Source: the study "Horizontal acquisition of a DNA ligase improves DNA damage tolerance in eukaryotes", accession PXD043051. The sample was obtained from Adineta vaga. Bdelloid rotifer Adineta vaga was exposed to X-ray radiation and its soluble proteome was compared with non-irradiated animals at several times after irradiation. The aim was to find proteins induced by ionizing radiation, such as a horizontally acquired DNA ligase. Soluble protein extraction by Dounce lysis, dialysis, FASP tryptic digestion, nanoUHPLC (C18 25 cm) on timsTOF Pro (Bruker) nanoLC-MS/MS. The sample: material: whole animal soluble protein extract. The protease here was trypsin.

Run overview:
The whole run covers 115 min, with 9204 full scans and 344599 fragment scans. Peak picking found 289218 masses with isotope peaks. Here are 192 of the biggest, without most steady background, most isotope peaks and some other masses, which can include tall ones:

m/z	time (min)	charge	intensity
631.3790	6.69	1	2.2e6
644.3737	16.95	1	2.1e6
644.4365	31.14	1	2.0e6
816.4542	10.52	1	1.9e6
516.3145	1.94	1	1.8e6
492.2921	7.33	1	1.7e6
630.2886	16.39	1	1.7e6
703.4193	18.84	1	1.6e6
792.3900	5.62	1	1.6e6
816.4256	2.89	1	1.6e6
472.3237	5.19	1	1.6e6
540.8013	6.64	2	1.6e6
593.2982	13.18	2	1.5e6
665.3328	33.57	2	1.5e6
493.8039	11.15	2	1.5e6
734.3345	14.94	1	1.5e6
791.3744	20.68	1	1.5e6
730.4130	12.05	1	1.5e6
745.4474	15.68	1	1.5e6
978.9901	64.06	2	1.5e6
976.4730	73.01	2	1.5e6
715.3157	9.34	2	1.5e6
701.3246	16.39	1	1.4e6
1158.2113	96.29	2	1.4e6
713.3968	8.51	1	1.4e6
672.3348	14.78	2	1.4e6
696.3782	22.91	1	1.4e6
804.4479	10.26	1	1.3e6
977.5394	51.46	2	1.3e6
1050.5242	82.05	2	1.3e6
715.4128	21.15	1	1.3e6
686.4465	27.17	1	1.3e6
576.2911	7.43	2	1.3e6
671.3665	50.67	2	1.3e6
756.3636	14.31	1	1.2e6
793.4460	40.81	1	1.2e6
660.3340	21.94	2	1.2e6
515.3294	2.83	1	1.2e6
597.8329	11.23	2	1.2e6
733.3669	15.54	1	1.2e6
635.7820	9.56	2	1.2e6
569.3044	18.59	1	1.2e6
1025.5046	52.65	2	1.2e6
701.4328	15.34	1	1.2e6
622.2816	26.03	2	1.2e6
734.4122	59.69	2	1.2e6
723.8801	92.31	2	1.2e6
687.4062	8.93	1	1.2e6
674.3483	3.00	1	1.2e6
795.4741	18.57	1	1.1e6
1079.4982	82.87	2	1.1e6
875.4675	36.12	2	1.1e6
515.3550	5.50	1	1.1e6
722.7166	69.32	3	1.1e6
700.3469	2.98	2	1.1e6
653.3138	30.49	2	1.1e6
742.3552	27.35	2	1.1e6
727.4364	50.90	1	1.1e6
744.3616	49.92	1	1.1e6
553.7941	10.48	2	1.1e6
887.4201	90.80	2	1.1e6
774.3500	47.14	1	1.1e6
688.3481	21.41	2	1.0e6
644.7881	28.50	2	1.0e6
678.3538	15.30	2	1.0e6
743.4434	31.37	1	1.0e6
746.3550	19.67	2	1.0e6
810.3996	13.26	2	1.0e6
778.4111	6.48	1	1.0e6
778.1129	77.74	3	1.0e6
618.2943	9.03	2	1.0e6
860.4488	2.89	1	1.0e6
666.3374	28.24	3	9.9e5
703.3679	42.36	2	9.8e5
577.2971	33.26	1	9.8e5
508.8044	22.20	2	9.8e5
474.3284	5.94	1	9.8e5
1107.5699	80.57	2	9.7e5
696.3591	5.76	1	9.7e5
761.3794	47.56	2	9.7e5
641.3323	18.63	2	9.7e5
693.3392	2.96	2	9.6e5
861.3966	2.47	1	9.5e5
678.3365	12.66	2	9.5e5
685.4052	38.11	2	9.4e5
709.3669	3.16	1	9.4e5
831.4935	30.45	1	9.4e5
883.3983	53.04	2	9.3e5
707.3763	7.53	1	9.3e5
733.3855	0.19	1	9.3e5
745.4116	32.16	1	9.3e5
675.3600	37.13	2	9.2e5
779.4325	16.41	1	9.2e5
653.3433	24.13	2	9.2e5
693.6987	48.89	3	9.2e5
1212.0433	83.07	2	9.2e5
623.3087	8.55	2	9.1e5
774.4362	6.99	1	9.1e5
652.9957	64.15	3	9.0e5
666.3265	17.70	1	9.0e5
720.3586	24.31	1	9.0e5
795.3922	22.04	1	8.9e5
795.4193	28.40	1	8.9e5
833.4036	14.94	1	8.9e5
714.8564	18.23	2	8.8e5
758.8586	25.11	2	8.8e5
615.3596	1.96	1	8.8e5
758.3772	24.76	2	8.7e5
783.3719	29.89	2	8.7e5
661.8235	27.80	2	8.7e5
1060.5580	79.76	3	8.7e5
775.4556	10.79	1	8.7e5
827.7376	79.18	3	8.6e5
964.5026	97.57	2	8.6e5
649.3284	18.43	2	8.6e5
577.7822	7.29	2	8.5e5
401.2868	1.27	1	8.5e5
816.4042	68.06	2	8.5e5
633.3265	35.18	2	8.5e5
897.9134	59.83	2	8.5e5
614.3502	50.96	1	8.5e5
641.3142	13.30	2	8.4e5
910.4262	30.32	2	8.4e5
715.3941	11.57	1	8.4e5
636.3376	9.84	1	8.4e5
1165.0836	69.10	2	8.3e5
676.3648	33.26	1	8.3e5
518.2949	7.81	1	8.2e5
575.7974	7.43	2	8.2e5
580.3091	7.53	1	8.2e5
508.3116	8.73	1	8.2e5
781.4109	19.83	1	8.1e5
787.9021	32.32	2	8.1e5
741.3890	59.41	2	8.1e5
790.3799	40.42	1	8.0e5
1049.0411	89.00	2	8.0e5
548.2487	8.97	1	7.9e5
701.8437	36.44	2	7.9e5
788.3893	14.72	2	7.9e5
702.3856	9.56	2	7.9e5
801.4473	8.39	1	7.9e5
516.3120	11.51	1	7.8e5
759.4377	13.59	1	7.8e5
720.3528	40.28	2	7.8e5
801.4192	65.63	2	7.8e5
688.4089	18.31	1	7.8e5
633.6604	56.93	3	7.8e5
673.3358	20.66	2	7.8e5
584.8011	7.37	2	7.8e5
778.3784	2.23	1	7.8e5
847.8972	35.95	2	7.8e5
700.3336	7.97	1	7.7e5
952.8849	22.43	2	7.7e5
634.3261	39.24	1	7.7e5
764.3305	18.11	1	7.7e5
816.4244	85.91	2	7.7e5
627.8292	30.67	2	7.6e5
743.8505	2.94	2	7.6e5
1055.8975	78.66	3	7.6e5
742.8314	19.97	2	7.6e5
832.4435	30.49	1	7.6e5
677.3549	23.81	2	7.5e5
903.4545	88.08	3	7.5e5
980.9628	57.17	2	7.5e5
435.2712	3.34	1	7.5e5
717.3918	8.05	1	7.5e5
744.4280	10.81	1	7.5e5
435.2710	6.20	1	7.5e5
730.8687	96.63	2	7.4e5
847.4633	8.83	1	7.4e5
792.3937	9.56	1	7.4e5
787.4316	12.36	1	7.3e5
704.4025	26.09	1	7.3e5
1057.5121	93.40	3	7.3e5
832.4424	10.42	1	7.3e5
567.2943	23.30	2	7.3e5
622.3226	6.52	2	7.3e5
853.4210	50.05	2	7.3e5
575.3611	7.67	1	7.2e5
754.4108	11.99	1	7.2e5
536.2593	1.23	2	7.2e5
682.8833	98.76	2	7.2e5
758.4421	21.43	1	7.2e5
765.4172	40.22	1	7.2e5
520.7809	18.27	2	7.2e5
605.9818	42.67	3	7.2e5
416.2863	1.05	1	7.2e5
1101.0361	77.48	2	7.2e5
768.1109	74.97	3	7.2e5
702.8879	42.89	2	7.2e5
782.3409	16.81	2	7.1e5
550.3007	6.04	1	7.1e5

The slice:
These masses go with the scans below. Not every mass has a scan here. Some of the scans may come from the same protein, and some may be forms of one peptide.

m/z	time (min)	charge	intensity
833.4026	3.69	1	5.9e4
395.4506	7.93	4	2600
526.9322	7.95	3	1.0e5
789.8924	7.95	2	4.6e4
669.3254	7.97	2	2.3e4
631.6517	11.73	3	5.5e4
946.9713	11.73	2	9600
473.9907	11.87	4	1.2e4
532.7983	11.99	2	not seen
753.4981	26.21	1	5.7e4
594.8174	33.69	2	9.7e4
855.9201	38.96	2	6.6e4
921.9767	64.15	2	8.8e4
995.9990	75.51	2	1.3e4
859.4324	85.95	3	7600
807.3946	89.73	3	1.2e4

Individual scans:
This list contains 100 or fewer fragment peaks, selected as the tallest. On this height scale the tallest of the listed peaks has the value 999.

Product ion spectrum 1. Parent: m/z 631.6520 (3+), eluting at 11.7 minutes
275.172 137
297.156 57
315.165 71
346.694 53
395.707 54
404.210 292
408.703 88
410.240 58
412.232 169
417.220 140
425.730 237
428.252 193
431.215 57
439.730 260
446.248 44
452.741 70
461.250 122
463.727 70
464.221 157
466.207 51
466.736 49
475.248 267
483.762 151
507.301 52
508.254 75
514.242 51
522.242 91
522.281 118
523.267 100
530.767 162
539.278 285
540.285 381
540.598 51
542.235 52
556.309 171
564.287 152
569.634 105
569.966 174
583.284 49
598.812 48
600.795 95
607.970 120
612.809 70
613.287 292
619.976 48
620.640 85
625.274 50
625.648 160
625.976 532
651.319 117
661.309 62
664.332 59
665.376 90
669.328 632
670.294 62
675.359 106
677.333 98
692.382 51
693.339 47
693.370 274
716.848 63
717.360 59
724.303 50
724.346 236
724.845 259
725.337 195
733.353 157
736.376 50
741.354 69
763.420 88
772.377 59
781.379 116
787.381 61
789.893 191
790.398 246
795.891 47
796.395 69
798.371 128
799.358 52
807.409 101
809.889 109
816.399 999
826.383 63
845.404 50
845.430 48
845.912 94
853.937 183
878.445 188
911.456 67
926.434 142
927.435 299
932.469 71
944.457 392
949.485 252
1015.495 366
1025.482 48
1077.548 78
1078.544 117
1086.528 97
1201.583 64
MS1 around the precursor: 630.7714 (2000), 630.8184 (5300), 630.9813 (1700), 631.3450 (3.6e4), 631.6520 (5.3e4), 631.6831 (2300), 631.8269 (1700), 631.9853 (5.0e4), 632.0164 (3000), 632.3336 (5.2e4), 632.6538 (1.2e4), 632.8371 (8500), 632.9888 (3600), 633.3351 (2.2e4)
Proposed peptide: ADKLQHNAAQFEQHAGK 0.99
Source protein: V-SNARE coiled-coil homology domain-containing protein (XAT740_LOCUS56359, A0A816FA87, Adineta ricciae)
Labelled peaks:
y3 275.172
b3-H2O 297.156
b3 315.165
b7²⁺ 404.210
y7²⁺ 408.703
b4-H2O 410.240
y4 412.232
b4 428.252
b8-NH3²⁺ 431.215
b8²⁺ 439.730
y8-H2O²⁺ 463.727
y8-NH3²⁺ 464.221
internal EQHA 466.207
b9-NH3²⁺ 466.736
b9²⁺ 475.248
internal KLQH 507.301
y9²⁺ 508.254
y5-NH3 523.267
b10-NH3²⁺ 530.767
b10²⁺ 539.278
y5 540.285
internal FEQH 542.235
b5 556.309
y11²⁺ 600.795
y16³⁺ 607.970
b11²⁺ 612.809
precursor-H2O³⁺ 625.648
precursor-NH3³⁺ 625.976
y6-H2O 651.319
a6 665.376
y6 669.328
b6-H2O 675.359
b12²⁺ 677.333
b6 693.370
y13-H2O²⁺ 724.346
y13-NH3²⁺ 724.845
y13²⁺ 733.353
b13²⁺ 741.354
y14-NH3²⁺ 781.379
y14²⁺ 789.893
b7-NH3 790.398
y7-NH3 799.358
b7 807.409
b14²⁺ 809.889
y7 816.399
b15²⁺ 845.404
y15-NH3²⁺ 845.430
b15²⁺ iso1 845.912
y15²⁺ 853.937
b8 878.445
y16²⁺ 911.456
y8-H2O 926.434
y8-NH3 927.435
b9-NH3 932.469
y8 944.457
b9 949.485
y9 1015.495
b10 1077.548
y10 1086.528

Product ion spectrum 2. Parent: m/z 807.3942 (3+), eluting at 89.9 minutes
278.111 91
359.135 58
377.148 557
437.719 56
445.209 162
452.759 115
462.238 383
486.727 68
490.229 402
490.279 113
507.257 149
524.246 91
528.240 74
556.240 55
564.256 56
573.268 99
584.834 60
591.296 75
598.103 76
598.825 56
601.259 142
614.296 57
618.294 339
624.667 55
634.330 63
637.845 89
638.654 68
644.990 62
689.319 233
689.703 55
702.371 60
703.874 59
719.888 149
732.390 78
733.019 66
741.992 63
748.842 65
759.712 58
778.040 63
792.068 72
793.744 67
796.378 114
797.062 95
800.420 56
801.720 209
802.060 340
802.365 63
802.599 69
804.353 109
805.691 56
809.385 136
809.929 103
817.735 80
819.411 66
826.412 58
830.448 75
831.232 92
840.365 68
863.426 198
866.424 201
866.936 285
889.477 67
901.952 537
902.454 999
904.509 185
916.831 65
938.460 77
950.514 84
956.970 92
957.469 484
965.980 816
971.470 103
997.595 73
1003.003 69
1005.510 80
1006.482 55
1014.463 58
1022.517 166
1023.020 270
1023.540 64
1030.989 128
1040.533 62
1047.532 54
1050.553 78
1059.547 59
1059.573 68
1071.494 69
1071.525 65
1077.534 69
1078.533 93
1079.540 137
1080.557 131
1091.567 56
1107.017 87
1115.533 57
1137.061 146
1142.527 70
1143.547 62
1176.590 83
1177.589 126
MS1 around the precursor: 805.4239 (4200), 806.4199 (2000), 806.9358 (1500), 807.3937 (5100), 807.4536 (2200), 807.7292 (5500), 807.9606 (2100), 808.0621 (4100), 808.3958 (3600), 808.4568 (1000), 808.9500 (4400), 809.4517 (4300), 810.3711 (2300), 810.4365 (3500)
Proposed peptide: FDNLQADVNQVVDVMKDNLDK 0.99
Source protein: V-SNARE coiled-coil homology domain-containing protein (XAT740_LOCUS56359, A0A816FA87, Adineta ricciae)
Labelled peaks:
b3-H2O 359.135
b3 377.148
internal VDVM 445.209
a4 462.238
b4 490.229
b5-NH3 601.259
b5 618.294
b6 689.319
y12²⁺ 702.371
y6 732.390
y14-NH3²⁺ 800.420
precursor-NH3³⁺ 801.720
precursor-NH3³⁺ iso1 802.060
b7 804.353
y7 863.426
y15²⁺ 866.424
y16²⁺ 901.952
y16²⁺ iso1 902.454
y17-H2O²⁺ 956.970
b17-H2O²⁺ 957.469
y17²⁺ 965.980
b18-H2O²⁺ 1014.463
y18²⁺ 1022.517
y18²⁺ iso1 1023.020
b19-NH3²⁺ 1071.525
y9 1077.534
y19²⁺ 1079.540
y20²⁺ 1137.061
y10 1176.590

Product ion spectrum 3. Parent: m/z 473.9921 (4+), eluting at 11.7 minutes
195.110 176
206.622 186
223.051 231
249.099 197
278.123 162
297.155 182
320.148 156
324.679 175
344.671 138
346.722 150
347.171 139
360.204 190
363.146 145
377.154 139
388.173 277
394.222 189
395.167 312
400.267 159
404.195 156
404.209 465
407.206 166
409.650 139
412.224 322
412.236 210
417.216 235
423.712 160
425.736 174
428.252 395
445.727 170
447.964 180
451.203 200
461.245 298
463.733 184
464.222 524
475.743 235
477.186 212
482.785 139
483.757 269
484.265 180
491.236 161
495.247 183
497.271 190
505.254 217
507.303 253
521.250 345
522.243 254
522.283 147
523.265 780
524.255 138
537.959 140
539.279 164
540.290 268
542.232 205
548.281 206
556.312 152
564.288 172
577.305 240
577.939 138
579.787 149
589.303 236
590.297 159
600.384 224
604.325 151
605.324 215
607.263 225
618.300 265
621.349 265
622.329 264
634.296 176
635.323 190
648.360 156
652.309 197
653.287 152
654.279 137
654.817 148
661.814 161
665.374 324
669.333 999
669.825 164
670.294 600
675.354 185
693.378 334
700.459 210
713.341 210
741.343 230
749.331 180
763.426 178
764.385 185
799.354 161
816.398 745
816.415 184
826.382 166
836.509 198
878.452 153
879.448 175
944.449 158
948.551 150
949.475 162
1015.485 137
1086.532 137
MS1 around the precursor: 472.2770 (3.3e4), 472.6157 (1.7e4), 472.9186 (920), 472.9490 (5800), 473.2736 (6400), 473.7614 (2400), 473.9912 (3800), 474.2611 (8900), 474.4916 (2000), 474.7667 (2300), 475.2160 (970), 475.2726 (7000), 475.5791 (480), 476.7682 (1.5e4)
The same neutral mass as scan 1, in a different charge state and at about the same time. Recurring here: scan 1's b10²⁺, y4, y5, y6, y7, y8, y9 and y10.
Proposed peptide: ADKLQHNAAQFEQHAGK 0.99
Source protein: V-SNARE coiled-coil homology domain-containing protein (XAT740_LOCUS56359, A0A816FA87, Adineta ricciae)
Labelled peaks:
y4²⁺ 206.622
b3-H2O 297.155
internal AQF 347.171
y4-H2O 394.222
internal EQH 395.167
b7²⁺ 404.209
y4 412.224
b4 428.252
internal QHNA 451.203
y8-H2O²⁺ 463.733
y8-NH3²⁺ 464.222
internal KLQH 507.303
y5-NH3 523.265
b10²⁺ 539.279
y5 540.290
b5 556.312
y6-NH3 652.309
a6 665.374
y6 669.333
b6-H2O 675.354
b6 693.378
y7 816.398
b8 878.452
y8 944.449
b9 949.475
y9 1015.485
y10 1086.532

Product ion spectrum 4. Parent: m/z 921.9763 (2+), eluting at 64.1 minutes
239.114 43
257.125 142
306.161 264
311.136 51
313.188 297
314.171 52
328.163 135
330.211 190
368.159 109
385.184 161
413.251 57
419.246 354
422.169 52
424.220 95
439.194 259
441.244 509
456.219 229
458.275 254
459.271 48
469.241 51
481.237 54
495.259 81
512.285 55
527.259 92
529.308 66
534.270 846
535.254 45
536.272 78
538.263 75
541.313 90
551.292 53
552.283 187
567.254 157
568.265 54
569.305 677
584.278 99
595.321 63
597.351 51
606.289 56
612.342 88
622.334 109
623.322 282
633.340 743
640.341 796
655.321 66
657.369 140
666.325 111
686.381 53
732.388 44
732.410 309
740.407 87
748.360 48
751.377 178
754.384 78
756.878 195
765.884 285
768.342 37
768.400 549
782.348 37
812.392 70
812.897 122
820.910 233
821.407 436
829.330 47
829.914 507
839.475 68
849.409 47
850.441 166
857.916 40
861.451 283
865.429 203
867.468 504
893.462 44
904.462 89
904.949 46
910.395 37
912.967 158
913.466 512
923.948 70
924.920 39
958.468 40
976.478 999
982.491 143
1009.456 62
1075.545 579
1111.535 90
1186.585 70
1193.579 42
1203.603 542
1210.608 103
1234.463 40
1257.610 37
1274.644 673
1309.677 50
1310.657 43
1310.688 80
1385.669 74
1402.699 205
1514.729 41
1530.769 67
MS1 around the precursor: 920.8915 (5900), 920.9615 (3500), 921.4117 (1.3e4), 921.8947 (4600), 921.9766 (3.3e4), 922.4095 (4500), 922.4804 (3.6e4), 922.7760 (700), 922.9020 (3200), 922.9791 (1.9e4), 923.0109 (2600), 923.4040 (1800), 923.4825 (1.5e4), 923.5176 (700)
Proposed peptide: LAQQQAQVDEVVDIMR 0.99
Source protein: V-SNARE coiled-coil homology domain-containing protein (XAT740_LOCUS56359, A0A816FA87, Adineta ricciae)
Labelled peaks:
internal QQ 257.125
y2 306.161
b3 313.188
internal VVD 314.171
internal AQQ 328.163
internal QQQ 385.184
a4 413.251
y3 419.246
b4-NH3 424.220
b4 441.244
internal AQQQ 456.219
y4 534.270
a5 541.313
b5-H2O 551.292
b5-NH3 552.283
b5 569.305
b6-H2O 622.334
b6-NH3 623.322
y5 633.340
b6 640.341
y6 732.410
a7 740.407
b7-NH3 751.377
y13-H2O²⁺ 756.878
y13²⁺ 765.884
b7 768.400
y14-H2O²⁺ 820.910
y14-NH3²⁺ 821.407
y14²⁺ 829.914
a8 839.475
b8-NH3 850.441
y7 861.451
y15²⁺ 865.429
b8 867.468
precursor-H2O²⁺ 912.967
precursor-NH3²⁺ 913.466
y8-H2O 958.468
y8 976.478
b9 982.491
y9 1075.545
b10 1111.535
y10-NH3 1186.585
b11-NH3 1193.579
y10 1203.603
b11 1210.608
y11-NH3 1257.610
y11 1274.644
b12 1309.677
b12 iso1 1310.688
y12-NH3 1385.669
y12 1402.699
y13 1530.769

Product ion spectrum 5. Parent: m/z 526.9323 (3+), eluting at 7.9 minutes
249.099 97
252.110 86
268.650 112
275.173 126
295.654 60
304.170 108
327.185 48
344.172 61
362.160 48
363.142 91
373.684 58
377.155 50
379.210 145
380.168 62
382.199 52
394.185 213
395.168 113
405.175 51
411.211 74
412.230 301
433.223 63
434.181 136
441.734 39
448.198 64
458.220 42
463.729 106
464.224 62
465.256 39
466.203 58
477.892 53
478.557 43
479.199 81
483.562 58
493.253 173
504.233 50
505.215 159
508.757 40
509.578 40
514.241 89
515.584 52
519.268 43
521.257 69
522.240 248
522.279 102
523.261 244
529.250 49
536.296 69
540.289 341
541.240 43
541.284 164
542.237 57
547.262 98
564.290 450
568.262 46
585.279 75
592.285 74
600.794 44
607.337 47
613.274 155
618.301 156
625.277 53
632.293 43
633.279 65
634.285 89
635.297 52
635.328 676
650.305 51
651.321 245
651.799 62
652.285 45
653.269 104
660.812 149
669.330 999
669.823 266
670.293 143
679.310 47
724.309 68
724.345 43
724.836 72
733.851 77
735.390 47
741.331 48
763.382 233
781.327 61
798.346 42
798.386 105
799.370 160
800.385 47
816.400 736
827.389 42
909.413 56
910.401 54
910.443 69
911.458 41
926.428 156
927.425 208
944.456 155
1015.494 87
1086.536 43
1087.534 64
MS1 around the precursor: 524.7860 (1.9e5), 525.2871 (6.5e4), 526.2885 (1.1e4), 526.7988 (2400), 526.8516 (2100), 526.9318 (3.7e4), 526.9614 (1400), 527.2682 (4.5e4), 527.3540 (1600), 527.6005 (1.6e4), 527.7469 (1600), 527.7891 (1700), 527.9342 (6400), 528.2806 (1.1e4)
Against scan 1, the neutral mass is about 314.16 Da lighter. Shared peaks include that scan's y4, y5, y6, y7, y8, y9, y10 and y11²⁺. Moved by the same mass: scan 1's b6 to 379.210 (b3 here), b7 to 493.253 (b4 here), b8 to 564.290 (b5 here), b9 to 635.328 (b6 here), b10 to 763.382 (b7 here).
Proposed peptide: LQHNAAQFEQHAGK 0.99
Source protein: V-SNARE coiled-coil homology domain-containing protein (XAT740_LOCUS56359, A0A816FA87, Adineta ricciae)
Labelled peaks:
internal HN 252.110
y3 275.173
b7-NH3²⁺ 373.684
internal EQH-H2O 377.155
b3 379.210
internal QHN 380.168
b7²⁺ 382.199
internal HNAA 394.185
internal EQH 395.168
internal QFE 405.175
y4 412.230
y8-H2O²⁺ 463.729
y8-NH3²⁺ 464.224
a4 465.256
internal EQHA 466.203
b4 493.253
precursor-NH3³⁺ 521.257
y5-NH3 523.261
a5 536.296
y5 540.289
internal FEQH 542.237
b5-NH3 547.262
b5 564.290
y11-NH3²⁺ 592.285
y11²⁺ 600.794
b6-NH3 618.301
b6 635.328
y6-H2O 651.321
y12-NH3²⁺ 660.812
y6 669.330
y13-H2O²⁺ 724.345
y13-NH3²⁺ 724.836
a7 735.390
b7 763.382
y7-H2O 798.386
y7-NH3 799.370
y7 816.400
b8 910.443
y8-NH3 927.425
y8 944.456
y9 1015.494
y10 1086.536

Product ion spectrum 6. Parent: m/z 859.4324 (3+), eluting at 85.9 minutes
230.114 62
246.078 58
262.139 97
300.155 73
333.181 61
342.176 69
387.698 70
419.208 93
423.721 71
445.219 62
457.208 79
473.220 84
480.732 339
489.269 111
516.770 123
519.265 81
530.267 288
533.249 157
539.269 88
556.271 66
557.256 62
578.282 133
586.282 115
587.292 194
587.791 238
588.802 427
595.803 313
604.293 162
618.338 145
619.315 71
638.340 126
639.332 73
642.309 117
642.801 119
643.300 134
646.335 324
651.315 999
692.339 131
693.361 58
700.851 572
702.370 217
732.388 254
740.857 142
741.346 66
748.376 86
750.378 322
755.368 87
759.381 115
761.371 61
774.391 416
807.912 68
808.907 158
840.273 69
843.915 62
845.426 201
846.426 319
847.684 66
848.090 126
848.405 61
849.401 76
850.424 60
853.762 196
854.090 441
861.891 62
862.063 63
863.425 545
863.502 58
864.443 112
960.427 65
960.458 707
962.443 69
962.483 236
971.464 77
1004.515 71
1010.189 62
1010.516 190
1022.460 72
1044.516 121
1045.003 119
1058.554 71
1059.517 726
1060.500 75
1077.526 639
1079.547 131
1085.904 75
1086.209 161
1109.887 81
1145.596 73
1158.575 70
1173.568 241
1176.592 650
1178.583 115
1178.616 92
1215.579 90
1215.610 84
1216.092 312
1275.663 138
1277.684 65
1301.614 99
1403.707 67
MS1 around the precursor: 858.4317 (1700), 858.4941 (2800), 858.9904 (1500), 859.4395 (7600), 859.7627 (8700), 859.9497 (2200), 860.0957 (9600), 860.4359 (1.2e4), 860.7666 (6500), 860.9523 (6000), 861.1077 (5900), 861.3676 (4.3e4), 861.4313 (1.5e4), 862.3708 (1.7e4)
Relative to scan 2, this peptide measures about 156.11 Da heavier. The peaks in common include scan 2's y6, y7, y9, y10, y12²⁺ and y19²⁺. Shifted by that mass: scan 2's b3 to 533.249 (b4 here), b4 to 646.335 (b5 here), b5 to 774.391 (b6 here), b6 to 845.426 (b7 here), b7 to 960.458 (b8 here).
Proposed peptide: RFDNLQADVNQVVDVMKDNLDK 0.99
Source protein: V-SNARE coiled-coil homology domain-containing protein (XAT740_LOCUS56359, A0A816FA87, Adineta ricciae)
Labelled peaks:
y2 262.139
internal VNQ 342.176
b6²⁺ 387.698
b3 419.208
internal DVNQ 457.208
b8²⁺ 480.732
y4 489.269
b9²⁺ 530.267
b4 533.249
y9²⁺ 539.269
b10-H2O²⁺ 578.282
y5-H2O 586.282
b10²⁺ 587.292
b10²⁺ iso1 587.791
y10²⁺ 588.802
y5 604.293
a5 618.338
y11²⁺ 638.340
b11-H2O²⁺ 642.309
b11-NH3²⁺ 642.801
b11-NH3²⁺ iso1 643.300
b5 646.335
b11²⁺ 651.315
b12-NH3²⁺ 692.339
y12-H2O²⁺ 693.361
b12²⁺ 700.851
y12²⁺ 702.370
y6 732.388
b13²⁺ 750.378
y13²⁺ 759.381
b6 774.391
b14²⁺ 807.912
y14²⁺ 808.907
b7 845.426
precursor-NH3³⁺ 853.762
precursor-NH3³⁺ iso1 854.090
y7 863.425
b8 960.458
y8 962.483
b18²⁺ 1044.516
b9 1059.517
y9-NH3 1060.500
y9 1077.526
y19²⁺ 1079.547
y10-H2O 1158.575
b10 1173.568
y10 1176.592
b21²⁺ 1215.579
y11 1275.663
b11 1301.614
y12 1403.707

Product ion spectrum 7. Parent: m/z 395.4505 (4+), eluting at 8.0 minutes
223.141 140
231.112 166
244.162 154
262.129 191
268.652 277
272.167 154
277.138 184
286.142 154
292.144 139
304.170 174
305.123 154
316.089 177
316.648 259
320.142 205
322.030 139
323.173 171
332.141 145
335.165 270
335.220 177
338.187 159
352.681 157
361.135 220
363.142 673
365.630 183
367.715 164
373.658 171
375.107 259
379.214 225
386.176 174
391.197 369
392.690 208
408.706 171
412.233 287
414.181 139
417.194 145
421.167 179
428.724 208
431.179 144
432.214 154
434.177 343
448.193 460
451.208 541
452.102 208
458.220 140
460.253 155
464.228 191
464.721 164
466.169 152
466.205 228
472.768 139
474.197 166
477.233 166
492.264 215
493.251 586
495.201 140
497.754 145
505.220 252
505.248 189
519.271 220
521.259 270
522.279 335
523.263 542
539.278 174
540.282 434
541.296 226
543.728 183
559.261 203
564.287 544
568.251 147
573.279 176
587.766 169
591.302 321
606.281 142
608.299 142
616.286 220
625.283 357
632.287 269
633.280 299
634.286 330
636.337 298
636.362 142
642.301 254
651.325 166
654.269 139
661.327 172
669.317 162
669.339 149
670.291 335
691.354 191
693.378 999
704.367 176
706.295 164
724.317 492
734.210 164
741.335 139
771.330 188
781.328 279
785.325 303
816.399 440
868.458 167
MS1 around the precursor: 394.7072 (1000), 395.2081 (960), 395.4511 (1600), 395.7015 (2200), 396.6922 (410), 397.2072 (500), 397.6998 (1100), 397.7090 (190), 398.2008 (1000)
The same neutral mass as scan 5, in a different charge state and at about the same time. Recurring here: scan 5's b3, b4, b5, y4, y5, y6 and y7.
Proposed peptide: LQHNAAQFEQHAGK 0.99
Source protein: V-SNARE coiled-coil homology domain-containing protein (XAT740_LOCUS56359, A0A816FA87, Adineta ricciae)
Labelled peaks:
y6²⁺ 335.165
b3 379.214
precursor-NH3⁴⁺ 391.197
y7²⁺ 408.706
y4 412.233
y8-NH3²⁺ 464.228
b4 493.251
y5-NH3 523.263
y5 540.282
b5 564.287
y6-H2O 651.325
y12²⁺ 669.317
y6 669.339
y7 816.399

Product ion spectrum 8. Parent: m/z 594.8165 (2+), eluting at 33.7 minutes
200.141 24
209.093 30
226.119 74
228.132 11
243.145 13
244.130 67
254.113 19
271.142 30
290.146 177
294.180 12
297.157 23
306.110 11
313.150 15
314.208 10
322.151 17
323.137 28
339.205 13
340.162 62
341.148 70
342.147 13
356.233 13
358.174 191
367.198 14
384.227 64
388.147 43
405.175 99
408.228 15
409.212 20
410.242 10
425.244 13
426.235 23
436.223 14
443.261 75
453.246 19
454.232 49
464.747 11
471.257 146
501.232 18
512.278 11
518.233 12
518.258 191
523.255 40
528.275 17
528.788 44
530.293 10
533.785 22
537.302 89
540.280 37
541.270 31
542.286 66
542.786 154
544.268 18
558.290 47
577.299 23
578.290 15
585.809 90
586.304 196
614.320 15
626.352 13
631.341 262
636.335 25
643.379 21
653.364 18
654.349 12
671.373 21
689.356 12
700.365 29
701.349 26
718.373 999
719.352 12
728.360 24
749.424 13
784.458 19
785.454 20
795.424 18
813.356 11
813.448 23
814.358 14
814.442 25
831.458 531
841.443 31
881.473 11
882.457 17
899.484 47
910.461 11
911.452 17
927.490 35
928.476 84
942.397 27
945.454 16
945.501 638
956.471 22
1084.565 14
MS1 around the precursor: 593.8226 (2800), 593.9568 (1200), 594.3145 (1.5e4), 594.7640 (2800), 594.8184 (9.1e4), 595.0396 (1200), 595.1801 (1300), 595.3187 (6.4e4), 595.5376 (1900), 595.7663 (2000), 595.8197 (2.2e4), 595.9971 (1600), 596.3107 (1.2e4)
Proposed peptide: DKNLSLLDDR 0.99
Source protein: V-SNARE coiled-coil homology domain-containing protein (XAT740_LOCUS56359, A0A816FA87, Adineta ricciae)
Labelled peaks:
b2-H2O 226.119
internal KN 243.145
b2 244.130
y2 290.146
internal LSL 314.208
b3-H2O 340.162
b3-NH3 341.148
internal KNL 356.233
b3 358.174
y3-NH3 388.147
y3 405.175
a4 443.261
b4-H2O 453.246
b4-NH3 454.232
b4 471.257
y4-NH3 501.232
y4 518.258
y9-NH3²⁺ 528.788
a5 530.293
y9²⁺ 537.302
b5-H2O 540.280
b5 558.290
precursor-H2O²⁺ 585.809
precursor-NH3²⁺ 586.304
y5-NH3 614.320
y5 631.341
a6 643.379
b6-H2O 653.364
b6-NH3 654.349
b6 671.373
y6-H2O 700.365
y6-NH3 701.349
y6 718.373
b7 784.458
y7-H2O 813.448
y7 831.458
b8-H2O 881.473
b8-NH3 882.457
b8 899.484
y8-H2O 927.490
y8-NH3 928.476
y8 945.501

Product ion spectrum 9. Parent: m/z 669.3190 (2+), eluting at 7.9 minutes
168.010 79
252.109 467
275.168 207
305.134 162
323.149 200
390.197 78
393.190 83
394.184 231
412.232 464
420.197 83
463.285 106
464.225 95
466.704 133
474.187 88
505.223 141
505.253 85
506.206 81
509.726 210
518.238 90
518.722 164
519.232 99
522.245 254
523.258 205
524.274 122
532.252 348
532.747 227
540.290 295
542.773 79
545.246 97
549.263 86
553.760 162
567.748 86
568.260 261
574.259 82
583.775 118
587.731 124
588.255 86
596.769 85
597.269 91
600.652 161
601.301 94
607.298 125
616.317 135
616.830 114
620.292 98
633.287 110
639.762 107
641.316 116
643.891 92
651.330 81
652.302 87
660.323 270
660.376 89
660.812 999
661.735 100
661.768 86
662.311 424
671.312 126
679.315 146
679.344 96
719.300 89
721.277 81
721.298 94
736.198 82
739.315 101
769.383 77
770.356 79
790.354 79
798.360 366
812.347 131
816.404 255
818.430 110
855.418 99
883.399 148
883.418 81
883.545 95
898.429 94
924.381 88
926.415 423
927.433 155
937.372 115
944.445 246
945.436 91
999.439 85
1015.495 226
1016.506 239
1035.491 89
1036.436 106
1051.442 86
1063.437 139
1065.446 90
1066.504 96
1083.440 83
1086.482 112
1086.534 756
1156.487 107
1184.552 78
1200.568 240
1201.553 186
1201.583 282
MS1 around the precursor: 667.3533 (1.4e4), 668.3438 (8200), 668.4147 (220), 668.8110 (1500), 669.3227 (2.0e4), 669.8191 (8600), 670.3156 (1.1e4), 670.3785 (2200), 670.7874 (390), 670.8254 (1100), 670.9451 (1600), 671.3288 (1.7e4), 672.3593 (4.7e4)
Relative to scan 7, the neutral mass is about 241.15 Da lighter. Recurring here: that scan's y4, y5 and y7. Moved by the same mass: scan 7's b4 to 252.109 (b2 here).
Proposed peptide: HNAAQFEQHAGK 0.99
Source protein: V-SNARE coiled-coil homology domain-containing protein (XAT740_LOCUS56359, A0A816FA87, Adineta ricciae)
Labelled peaks:
b2 252.109
y3 275.168
b3-H2O 305.134
b3 323.149
b4 394.184
y4 412.232
y8-NH3²⁺ 464.225
b5-NH3 505.223
b5 522.245
y5-NH3 523.258
y5 540.290
b10²⁺ 567.748
y6-H2O 651.330
y6-NH3 652.302
precursor-H2O²⁺ 660.323
precursor-NH3²⁺ 660.812
a7 770.356
b7 798.360
y7 816.404
b8 926.415
y8-NH3 927.433
y8 944.445
y9 1015.495
y9 iso1 1016.506
y10 1086.534
y11 1200.568

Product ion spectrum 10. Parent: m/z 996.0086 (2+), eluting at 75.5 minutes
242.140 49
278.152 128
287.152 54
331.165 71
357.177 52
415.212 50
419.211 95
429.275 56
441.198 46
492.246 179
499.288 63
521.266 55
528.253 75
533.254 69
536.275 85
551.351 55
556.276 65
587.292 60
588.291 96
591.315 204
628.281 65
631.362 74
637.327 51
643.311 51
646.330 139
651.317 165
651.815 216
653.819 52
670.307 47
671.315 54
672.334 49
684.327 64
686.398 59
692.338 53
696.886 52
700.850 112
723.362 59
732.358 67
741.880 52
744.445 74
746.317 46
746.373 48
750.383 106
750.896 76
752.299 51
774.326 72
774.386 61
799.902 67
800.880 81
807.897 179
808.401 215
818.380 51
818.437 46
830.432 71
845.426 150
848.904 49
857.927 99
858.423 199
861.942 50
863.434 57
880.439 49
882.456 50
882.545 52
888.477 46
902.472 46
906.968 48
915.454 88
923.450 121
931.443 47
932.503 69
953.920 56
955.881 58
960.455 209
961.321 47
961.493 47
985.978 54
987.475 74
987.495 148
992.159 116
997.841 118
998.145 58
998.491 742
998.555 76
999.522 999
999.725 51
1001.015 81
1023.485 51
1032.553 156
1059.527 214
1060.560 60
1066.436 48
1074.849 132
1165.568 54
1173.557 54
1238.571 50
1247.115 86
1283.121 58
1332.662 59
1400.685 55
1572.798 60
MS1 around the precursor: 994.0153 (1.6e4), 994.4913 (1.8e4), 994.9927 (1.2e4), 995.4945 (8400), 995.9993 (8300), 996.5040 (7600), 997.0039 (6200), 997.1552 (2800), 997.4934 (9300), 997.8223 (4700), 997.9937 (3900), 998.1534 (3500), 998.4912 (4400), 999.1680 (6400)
Relative to scan 6, the neutral mass is about 585.27 Da lighter. Recurring here: that scan's b8, b9, b10, b10²⁺, b11²⁺, b12²⁺, b13²⁺ and b14²⁺. Moved by the same mass: that scan's y7 to 278.152 (y2 here), y9 to 492.246 (y4 here), y10 to 591.315 (y5 here), y12 to 818.437 (y7 here).
Proposed peptide: RFDNLQADVNQVVDVMK 0.99
Source protein: V-SNARE coiled-coil homology domain-containing protein (XAT740_LOCUS56359, A0A816FA87, Adineta ricciae)
Labelled peaks:
y2 278.152
b2-NH3 287.152
b3 419.211
y4 492.246
b9-H2O²⁺ 521.266
b4 533.254
b10²⁺ 587.292
y5 591.315
b5 646.330
b11²⁺ 651.317
b11²⁺ iso1 651.815
b12-NH3²⁺ 692.338
b12²⁺ 700.850
b13-NH3²⁺ 741.880
b13²⁺ 750.383
b6 774.386
b14²⁺ 807.897
b14²⁺ iso1 808.401
y7 818.437
b7 845.426
b15-NH3²⁺ 848.904
y8-NH3 915.454
y8 932.503
b8 960.455
precursor-NH3²⁺ 987.495
b9 1059.527
b10 1173.557
b12 1400.685
y14 1572.798

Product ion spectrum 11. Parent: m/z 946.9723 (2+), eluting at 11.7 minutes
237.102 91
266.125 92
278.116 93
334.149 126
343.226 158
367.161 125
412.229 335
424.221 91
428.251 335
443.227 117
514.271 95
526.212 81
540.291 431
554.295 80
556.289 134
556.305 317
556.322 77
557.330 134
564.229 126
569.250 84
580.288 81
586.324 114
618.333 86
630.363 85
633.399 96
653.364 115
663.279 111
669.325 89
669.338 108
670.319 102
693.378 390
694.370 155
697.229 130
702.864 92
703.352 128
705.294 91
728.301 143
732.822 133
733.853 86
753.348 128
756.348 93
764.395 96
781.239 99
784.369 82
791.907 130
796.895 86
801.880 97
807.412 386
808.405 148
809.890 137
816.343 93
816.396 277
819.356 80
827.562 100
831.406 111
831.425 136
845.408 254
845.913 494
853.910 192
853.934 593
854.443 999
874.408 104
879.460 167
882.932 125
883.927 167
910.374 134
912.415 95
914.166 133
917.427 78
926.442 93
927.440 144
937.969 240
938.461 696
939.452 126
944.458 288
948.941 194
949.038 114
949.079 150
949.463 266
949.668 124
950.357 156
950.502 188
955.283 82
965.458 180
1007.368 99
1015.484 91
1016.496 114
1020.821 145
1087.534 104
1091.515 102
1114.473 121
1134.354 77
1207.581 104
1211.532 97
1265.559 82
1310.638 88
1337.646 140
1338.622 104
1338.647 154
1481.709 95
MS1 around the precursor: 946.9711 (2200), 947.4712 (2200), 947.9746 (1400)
The same neutral mass as scan 1, at another charge and at about the same time. Shared peaks include that scan's b15²⁺, y4, y5, y6, y7, y8, y9 and y15²⁺.
Proposed peptide: ADKLQHNAAQFEQHAGK 0.99
Source protein: V-SNARE coiled-coil homology domain-containing protein (XAT740_LOCUS56359, A0A816FA87, Adineta ricciae)
Labelled peaks:
internal HAG 266.125
y4 412.229
b4 428.251
y5 540.291
b5 556.305
y6 669.325
b6 693.378
b7 807.412
b14²⁺ 809.890
y7 816.396
b15²⁺ 845.408
b15²⁺ iso1 845.913
y15²⁺ 853.934
y15²⁺ iso1 854.443
y8-H2O 926.442
y8-NH3 927.440
precursor-H2O²⁺ 937.969
precursor-NH3²⁺ 938.461
y8 944.458
y9 1015.484
y9 iso1 1016.496
b11-NH3 1207.581
y12 1337.646
y12 iso1 1338.647
b13 1481.709

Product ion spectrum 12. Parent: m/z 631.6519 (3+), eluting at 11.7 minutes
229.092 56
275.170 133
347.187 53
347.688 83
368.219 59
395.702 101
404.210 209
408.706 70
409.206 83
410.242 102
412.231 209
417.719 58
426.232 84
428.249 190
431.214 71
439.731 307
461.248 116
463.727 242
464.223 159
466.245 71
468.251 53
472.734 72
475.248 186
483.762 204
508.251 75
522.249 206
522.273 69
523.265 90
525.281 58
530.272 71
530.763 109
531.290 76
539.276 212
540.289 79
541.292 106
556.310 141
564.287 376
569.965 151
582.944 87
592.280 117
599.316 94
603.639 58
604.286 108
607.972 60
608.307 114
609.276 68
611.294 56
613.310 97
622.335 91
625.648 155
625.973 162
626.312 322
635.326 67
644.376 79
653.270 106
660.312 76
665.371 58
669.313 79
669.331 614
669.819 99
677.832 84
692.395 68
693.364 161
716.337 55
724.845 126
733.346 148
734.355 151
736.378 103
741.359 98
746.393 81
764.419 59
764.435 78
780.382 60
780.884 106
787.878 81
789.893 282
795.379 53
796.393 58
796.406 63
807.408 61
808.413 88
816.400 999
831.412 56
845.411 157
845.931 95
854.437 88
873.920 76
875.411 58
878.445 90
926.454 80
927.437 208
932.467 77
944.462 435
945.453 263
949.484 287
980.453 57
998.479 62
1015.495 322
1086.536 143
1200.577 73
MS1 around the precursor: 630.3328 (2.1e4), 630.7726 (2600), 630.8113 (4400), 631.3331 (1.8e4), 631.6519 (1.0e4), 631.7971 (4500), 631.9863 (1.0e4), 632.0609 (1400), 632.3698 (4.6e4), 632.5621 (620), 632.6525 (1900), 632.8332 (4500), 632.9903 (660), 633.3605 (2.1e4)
The same precursor as scan 1 and at about the same time. Recurring here: that scan's y7²⁺, y8, y9, y9²⁺, y10, y13²⁺, y14²⁺ and y16³⁺.
Proposed peptide: ADKLQHNAAQFEQHAGK 0.99
Source protein: V-SNARE coiled-coil homology domain-containing protein (XAT740_LOCUS56359, A0A816FA87, Adineta ricciae)
Labelled peaks:
y3 275.170
b6²⁺ 347.187
b7-NH3²⁺ 395.702
b7²⁺ 404.210
y7²⁺ 408.706
b4-H2O 410.242
y4 412.231
b4 428.249
b8-NH3²⁺ 431.214
b8²⁺ 439.731
y8-H2O²⁺ 463.727
y8-NH3²⁺ 464.223
b9-H2O²⁺ 466.245
y8²⁺ 472.734
b9²⁺ 475.248
y9²⁺ 508.251
y5-NH3 523.265
b10-H2O²⁺ 530.272
b10-NH3²⁺ 530.763
b10²⁺ 539.276
y5 540.289
b5 556.310
y11-NH3²⁺ 592.280
b11-NH3²⁺ 604.286
y16³⁺ 607.972
y16³⁺ iso1 608.307
precursor-H2O³⁺ 625.648
precursor-NH3³⁺ 625.973
precursor-NH3³⁺ iso1 626.312
y12-H2O²⁺ 660.312
a6 665.371
y12²⁺ 669.313
y6 669.331
y12²⁺ iso1 669.819
b6 693.364
y13-NH3²⁺ 724.845
y13²⁺ 733.346
b13²⁺ 741.359
y14-H2O²⁺ 780.884
y14²⁺ 789.893
b7 807.408
y7 816.400
b15²⁺ 845.411
b16²⁺ 873.920
b8 878.445
y8-H2O 926.454
y8-NH3 927.437
b9-NH3 932.467
y8 944.462
b9 949.484
y9-NH3 998.479
y9 1015.495
y10 1086.536
y11 1200.577

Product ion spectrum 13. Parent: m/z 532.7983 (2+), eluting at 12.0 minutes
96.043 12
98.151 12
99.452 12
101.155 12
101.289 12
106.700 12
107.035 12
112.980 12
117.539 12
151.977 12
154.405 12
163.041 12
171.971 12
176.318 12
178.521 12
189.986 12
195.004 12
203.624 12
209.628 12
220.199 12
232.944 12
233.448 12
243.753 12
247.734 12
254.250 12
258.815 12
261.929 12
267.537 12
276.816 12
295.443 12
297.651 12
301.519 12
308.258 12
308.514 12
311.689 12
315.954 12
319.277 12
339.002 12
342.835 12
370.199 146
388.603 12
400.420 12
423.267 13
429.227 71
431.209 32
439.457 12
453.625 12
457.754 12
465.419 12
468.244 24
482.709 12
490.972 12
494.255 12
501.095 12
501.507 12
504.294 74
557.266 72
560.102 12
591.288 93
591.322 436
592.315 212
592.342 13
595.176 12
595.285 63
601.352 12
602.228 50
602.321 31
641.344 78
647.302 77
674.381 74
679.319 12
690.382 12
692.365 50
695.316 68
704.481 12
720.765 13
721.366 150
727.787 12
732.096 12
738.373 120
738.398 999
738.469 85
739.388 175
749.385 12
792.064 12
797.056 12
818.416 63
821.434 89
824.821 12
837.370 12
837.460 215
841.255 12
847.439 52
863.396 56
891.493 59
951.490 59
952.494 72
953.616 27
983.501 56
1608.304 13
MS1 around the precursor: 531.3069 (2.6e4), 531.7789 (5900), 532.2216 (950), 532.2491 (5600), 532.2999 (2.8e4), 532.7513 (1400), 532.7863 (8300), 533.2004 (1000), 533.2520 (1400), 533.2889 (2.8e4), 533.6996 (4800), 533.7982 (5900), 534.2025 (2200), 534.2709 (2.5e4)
Proposed peptide: INVFSSNKR 0.65; or something unlisted 0.35
Source protein: 5'-3' exoribonuclease 1 (KXQ929_LOCUS17346, A0A819BR03, Adineta steineri), if the peptide is right
Labelled peaks:
y4 504.294
y5 591.322
y6-NH3 721.366
y6 738.398
y7 837.460
y8 951.490

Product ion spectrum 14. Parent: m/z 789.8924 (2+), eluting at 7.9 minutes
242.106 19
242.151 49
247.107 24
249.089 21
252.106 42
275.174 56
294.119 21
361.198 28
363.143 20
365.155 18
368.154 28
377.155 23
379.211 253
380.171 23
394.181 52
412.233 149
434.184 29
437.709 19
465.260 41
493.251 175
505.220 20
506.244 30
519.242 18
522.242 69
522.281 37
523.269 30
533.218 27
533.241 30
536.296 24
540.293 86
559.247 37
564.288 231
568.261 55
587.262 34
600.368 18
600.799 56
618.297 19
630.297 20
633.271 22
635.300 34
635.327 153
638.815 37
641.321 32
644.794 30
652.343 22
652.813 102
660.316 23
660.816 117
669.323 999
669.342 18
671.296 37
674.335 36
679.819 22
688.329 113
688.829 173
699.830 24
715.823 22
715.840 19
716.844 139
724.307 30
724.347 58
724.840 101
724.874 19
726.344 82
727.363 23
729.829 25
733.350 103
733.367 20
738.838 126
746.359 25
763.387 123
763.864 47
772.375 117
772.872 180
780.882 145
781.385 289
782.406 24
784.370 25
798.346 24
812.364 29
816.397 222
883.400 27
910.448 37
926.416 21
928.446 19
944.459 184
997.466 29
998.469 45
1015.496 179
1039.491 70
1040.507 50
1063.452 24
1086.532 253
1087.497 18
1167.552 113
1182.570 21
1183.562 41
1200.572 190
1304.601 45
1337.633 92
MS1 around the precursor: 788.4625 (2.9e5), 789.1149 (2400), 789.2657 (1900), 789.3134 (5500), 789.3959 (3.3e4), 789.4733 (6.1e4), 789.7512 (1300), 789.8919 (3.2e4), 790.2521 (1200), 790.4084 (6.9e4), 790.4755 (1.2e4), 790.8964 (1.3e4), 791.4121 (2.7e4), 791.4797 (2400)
Same neutral mass as scan 7, in a different charge state and at about the same time. Recurring here: that scan's b3, b4, b5, y4, y5 and y7.
Proposed peptide: LQHNAAQFEQHAGK 0.99
Source protein: V-SNARE coiled-coil homology domain-containing protein (XAT740_LOCUS56359, A0A816FA87, Adineta ricciae)
Labelled peaks:
b2 242.151
y3 275.174
b3-H2O 361.198
b3 379.211
internal QHN 380.171
internal HNAA 394.181
y4 412.233
a4 465.260
b4 493.251
y5-NH3 523.269
a5 536.296
y5 540.293
b5 564.288
y11²⁺ 600.799
b6-NH3 618.297
b6 635.327
b11²⁺ 652.813
y12-H2O²⁺ 660.316
y12-NH3²⁺ 660.816
y6 669.323
b12-NH3²⁺ 679.819
b12²⁺ 688.329
b12²⁺ iso1 688.829
b13²⁺ 716.844
y13-H2O²⁺ 724.347
y13-NH3²⁺ 724.840
y13²⁺ 733.350
b7-NH3 746.359
b7 763.387
precursor-H2O²⁺ 780.882
precursor-NH3²⁺ 781.385
y7 816.397
b8 910.448
y8 944.459
y9-H2O 997.466
y9-NH3 998.469
y9 1015.496
b9 1039.491
y10 1086.532
b10 1167.552
y11-H2O 1182.570
y11-NH3 1183.562
y11 1200.572
b11 1304.601
y12 1337.633

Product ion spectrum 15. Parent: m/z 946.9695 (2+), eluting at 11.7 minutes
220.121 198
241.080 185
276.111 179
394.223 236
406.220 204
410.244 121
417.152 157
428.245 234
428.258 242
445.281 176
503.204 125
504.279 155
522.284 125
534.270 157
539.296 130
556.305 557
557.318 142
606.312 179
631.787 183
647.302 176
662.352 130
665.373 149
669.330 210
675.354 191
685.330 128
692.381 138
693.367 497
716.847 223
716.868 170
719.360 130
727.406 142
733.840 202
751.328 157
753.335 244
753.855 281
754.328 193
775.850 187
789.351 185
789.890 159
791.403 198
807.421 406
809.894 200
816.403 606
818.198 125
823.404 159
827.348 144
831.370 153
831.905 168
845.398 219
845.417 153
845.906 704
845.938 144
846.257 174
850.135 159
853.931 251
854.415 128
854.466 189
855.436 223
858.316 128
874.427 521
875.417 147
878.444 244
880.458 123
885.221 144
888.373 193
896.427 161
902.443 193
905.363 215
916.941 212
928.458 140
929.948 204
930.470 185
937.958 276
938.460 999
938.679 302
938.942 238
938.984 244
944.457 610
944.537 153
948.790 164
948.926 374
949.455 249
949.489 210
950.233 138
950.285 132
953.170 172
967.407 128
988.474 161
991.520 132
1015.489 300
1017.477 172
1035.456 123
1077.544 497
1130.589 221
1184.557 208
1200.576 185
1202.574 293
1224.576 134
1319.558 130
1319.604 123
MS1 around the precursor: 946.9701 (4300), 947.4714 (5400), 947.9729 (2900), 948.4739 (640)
The same precursor as scan 11 and at about the same time. Shared peaks include that scan's b7, b14²⁺, b15²⁺, y6, y7, y8, y9 and y15²⁺.
Proposed peptide: ADKLQHNAAQFEQHAGK 0.99
Source protein: V-SNARE coiled-coil homology domain-containing protein (XAT740_LOCUS56359, A0A816FA87, Adineta ricciae)
Labelled peaks:
b4-H2O 410.244
b4 428.245
b5 556.305
a6 665.373
y6 669.330
b6-H2O 675.354
b6 693.367
y14²⁺ 789.890
b7 807.421
b14²⁺ 809.894
y7 816.403
b15²⁺ 845.417
y15²⁺ 853.931
b8 878.444
y16-H2O²⁺ 902.443
precursor-H2O²⁺ 937.958
precursor-NH3²⁺ 938.460
y8 944.457
b9 949.489
y9 1015.489
b10 1077.544
y11 1200.576
y12-H2O 1319.604

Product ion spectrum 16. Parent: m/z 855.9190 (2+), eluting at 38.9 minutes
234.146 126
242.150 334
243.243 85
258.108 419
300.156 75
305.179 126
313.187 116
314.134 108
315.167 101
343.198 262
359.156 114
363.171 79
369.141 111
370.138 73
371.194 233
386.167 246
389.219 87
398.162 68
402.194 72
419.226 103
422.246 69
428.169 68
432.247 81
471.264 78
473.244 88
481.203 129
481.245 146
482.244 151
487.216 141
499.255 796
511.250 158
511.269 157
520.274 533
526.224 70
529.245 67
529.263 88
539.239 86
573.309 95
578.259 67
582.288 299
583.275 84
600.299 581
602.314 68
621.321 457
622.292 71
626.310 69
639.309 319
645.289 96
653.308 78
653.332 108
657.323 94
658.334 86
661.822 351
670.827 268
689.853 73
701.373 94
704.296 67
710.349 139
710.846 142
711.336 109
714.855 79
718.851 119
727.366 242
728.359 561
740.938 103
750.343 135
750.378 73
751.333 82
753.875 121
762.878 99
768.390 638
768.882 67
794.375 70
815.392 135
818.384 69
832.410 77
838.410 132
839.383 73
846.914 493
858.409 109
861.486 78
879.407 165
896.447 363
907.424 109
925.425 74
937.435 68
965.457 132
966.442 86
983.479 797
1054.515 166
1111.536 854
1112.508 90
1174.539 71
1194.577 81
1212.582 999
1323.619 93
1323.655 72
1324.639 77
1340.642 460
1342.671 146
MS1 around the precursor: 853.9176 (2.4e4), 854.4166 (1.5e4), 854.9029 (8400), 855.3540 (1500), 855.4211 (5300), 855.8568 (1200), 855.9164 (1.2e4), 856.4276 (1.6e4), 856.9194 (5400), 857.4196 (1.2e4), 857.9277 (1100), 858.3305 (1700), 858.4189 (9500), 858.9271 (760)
Proposed peptide: ADALQTGASQFTTNASK 0.99
Source protein: V-SNARE coiled-coil homology domain-containing protein (XAT740_LOCUS56359, A0A816FA87, Adineta ricciae)
Labelled peaks:
y2 234.146
internal LQ 242.150
b3 258.108
internal DAL 300.156
y3 305.179
internal ALQ 313.187
a4 343.198
b4 371.194
y4-NH3 402.194
y4 419.226
b5-H2O 481.245
b5 499.255
y5 520.274
b6-H2O 582.288
b6-NH3 583.275
b6 600.299
y6 621.321
b7-H2O 639.309
b7 657.323
y13-H2O²⁺ 661.822
y13²⁺ 670.827
b8-H2O 710.349
b8-NH3 711.336
y14-NH3²⁺ 718.851
y14²⁺ 727.366
b8 728.359
y7-H2O 750.378
y15-H2O²⁺ 753.875
y15²⁺ 762.878
y7 768.390
b9 815.392
precursor-H2O²⁺ 846.914
y8 896.447
b10-H2O 925.425
y9-H2O 965.457
y9-NH3 966.442
y9 983.479
y10 1054.515
y11 1111.536
b12-NH3 1174.539
y12-H2O 1194.577
y12 1212.582
y13-NH3 1323.619
y13 1340.642

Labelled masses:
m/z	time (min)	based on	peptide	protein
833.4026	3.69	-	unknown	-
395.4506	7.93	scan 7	LQHNAAQFEQHAGK	V-SNARE coiled-coil homology domain-containing protein (A0A816FA87)
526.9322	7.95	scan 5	LQHNAAQFEQHAGK	V-SNARE coiled-coil homology domain-containing protein (A0A816FA87)
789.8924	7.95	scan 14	LQHNAAQFEQHAGK	V-SNARE coiled-coil homology domain-containing protein (A0A816FA87)
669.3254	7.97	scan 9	HNAAQFEQHAGK	V-SNARE coiled-coil homology domain-containing protein (A0A816FA87)
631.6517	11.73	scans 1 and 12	ADKLQHNAAQFEQHAGK	V-SNARE coiled-coil homology domain-containing protein (A0A816FA87)
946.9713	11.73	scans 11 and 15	ADKLQHNAAQFEQHAGK	V-SNARE coiled-coil homology domain-containing protein (A0A816FA87)
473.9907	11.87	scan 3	ADKLQHNAAQFEQHAGK	V-SNARE coiled-coil homology domain-containing protein (A0A816FA87)
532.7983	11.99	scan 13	INVFSSNKR (uncertain)	5'-3' exoribonuclease 1 (A0A819BR03), if the peptide is right
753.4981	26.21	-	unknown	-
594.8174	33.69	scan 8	DKNLSLLDDR	V-SNARE coiled-coil homology domain-containing protein (A0A816FA87)
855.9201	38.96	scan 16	ADALQTGASQFTTNASK	V-SNARE coiled-coil homology domain-containing protein (A0A816FA87)
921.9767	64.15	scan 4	LAQQQAQVDEVVDIMR	V-SNARE coiled-coil homology domain-containing protein (A0A816FA87)
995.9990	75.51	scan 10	RFDNLQADVNQVVDVMK	V-SNARE coiled-coil homology domain-containing protein (A0A816FA87)
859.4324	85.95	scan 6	RFDNLQADVNQVVDVMKDNLDK	V-SNARE coiled-coil homology domain-containing protein (A0A816FA87)
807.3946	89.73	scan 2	FDNLQADVNQVVDVMKDNLDK	V-SNARE coiled-coil homology domain-containing protein (A0A816FA87)

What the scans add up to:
- Scans 1, 2, 3, 4, 5, 6, 7, 8, 9, 10, 11, 12, 14, 15 and 16: 9 peptides of V-SNARE coiled-coil homology domain-containing protein (XAT740_LOCUS56359, A0A816FA87, Adineta ricciae). These scans cover residues 31-52, 67-83, 134-149 and 159-185 of its 319 residues.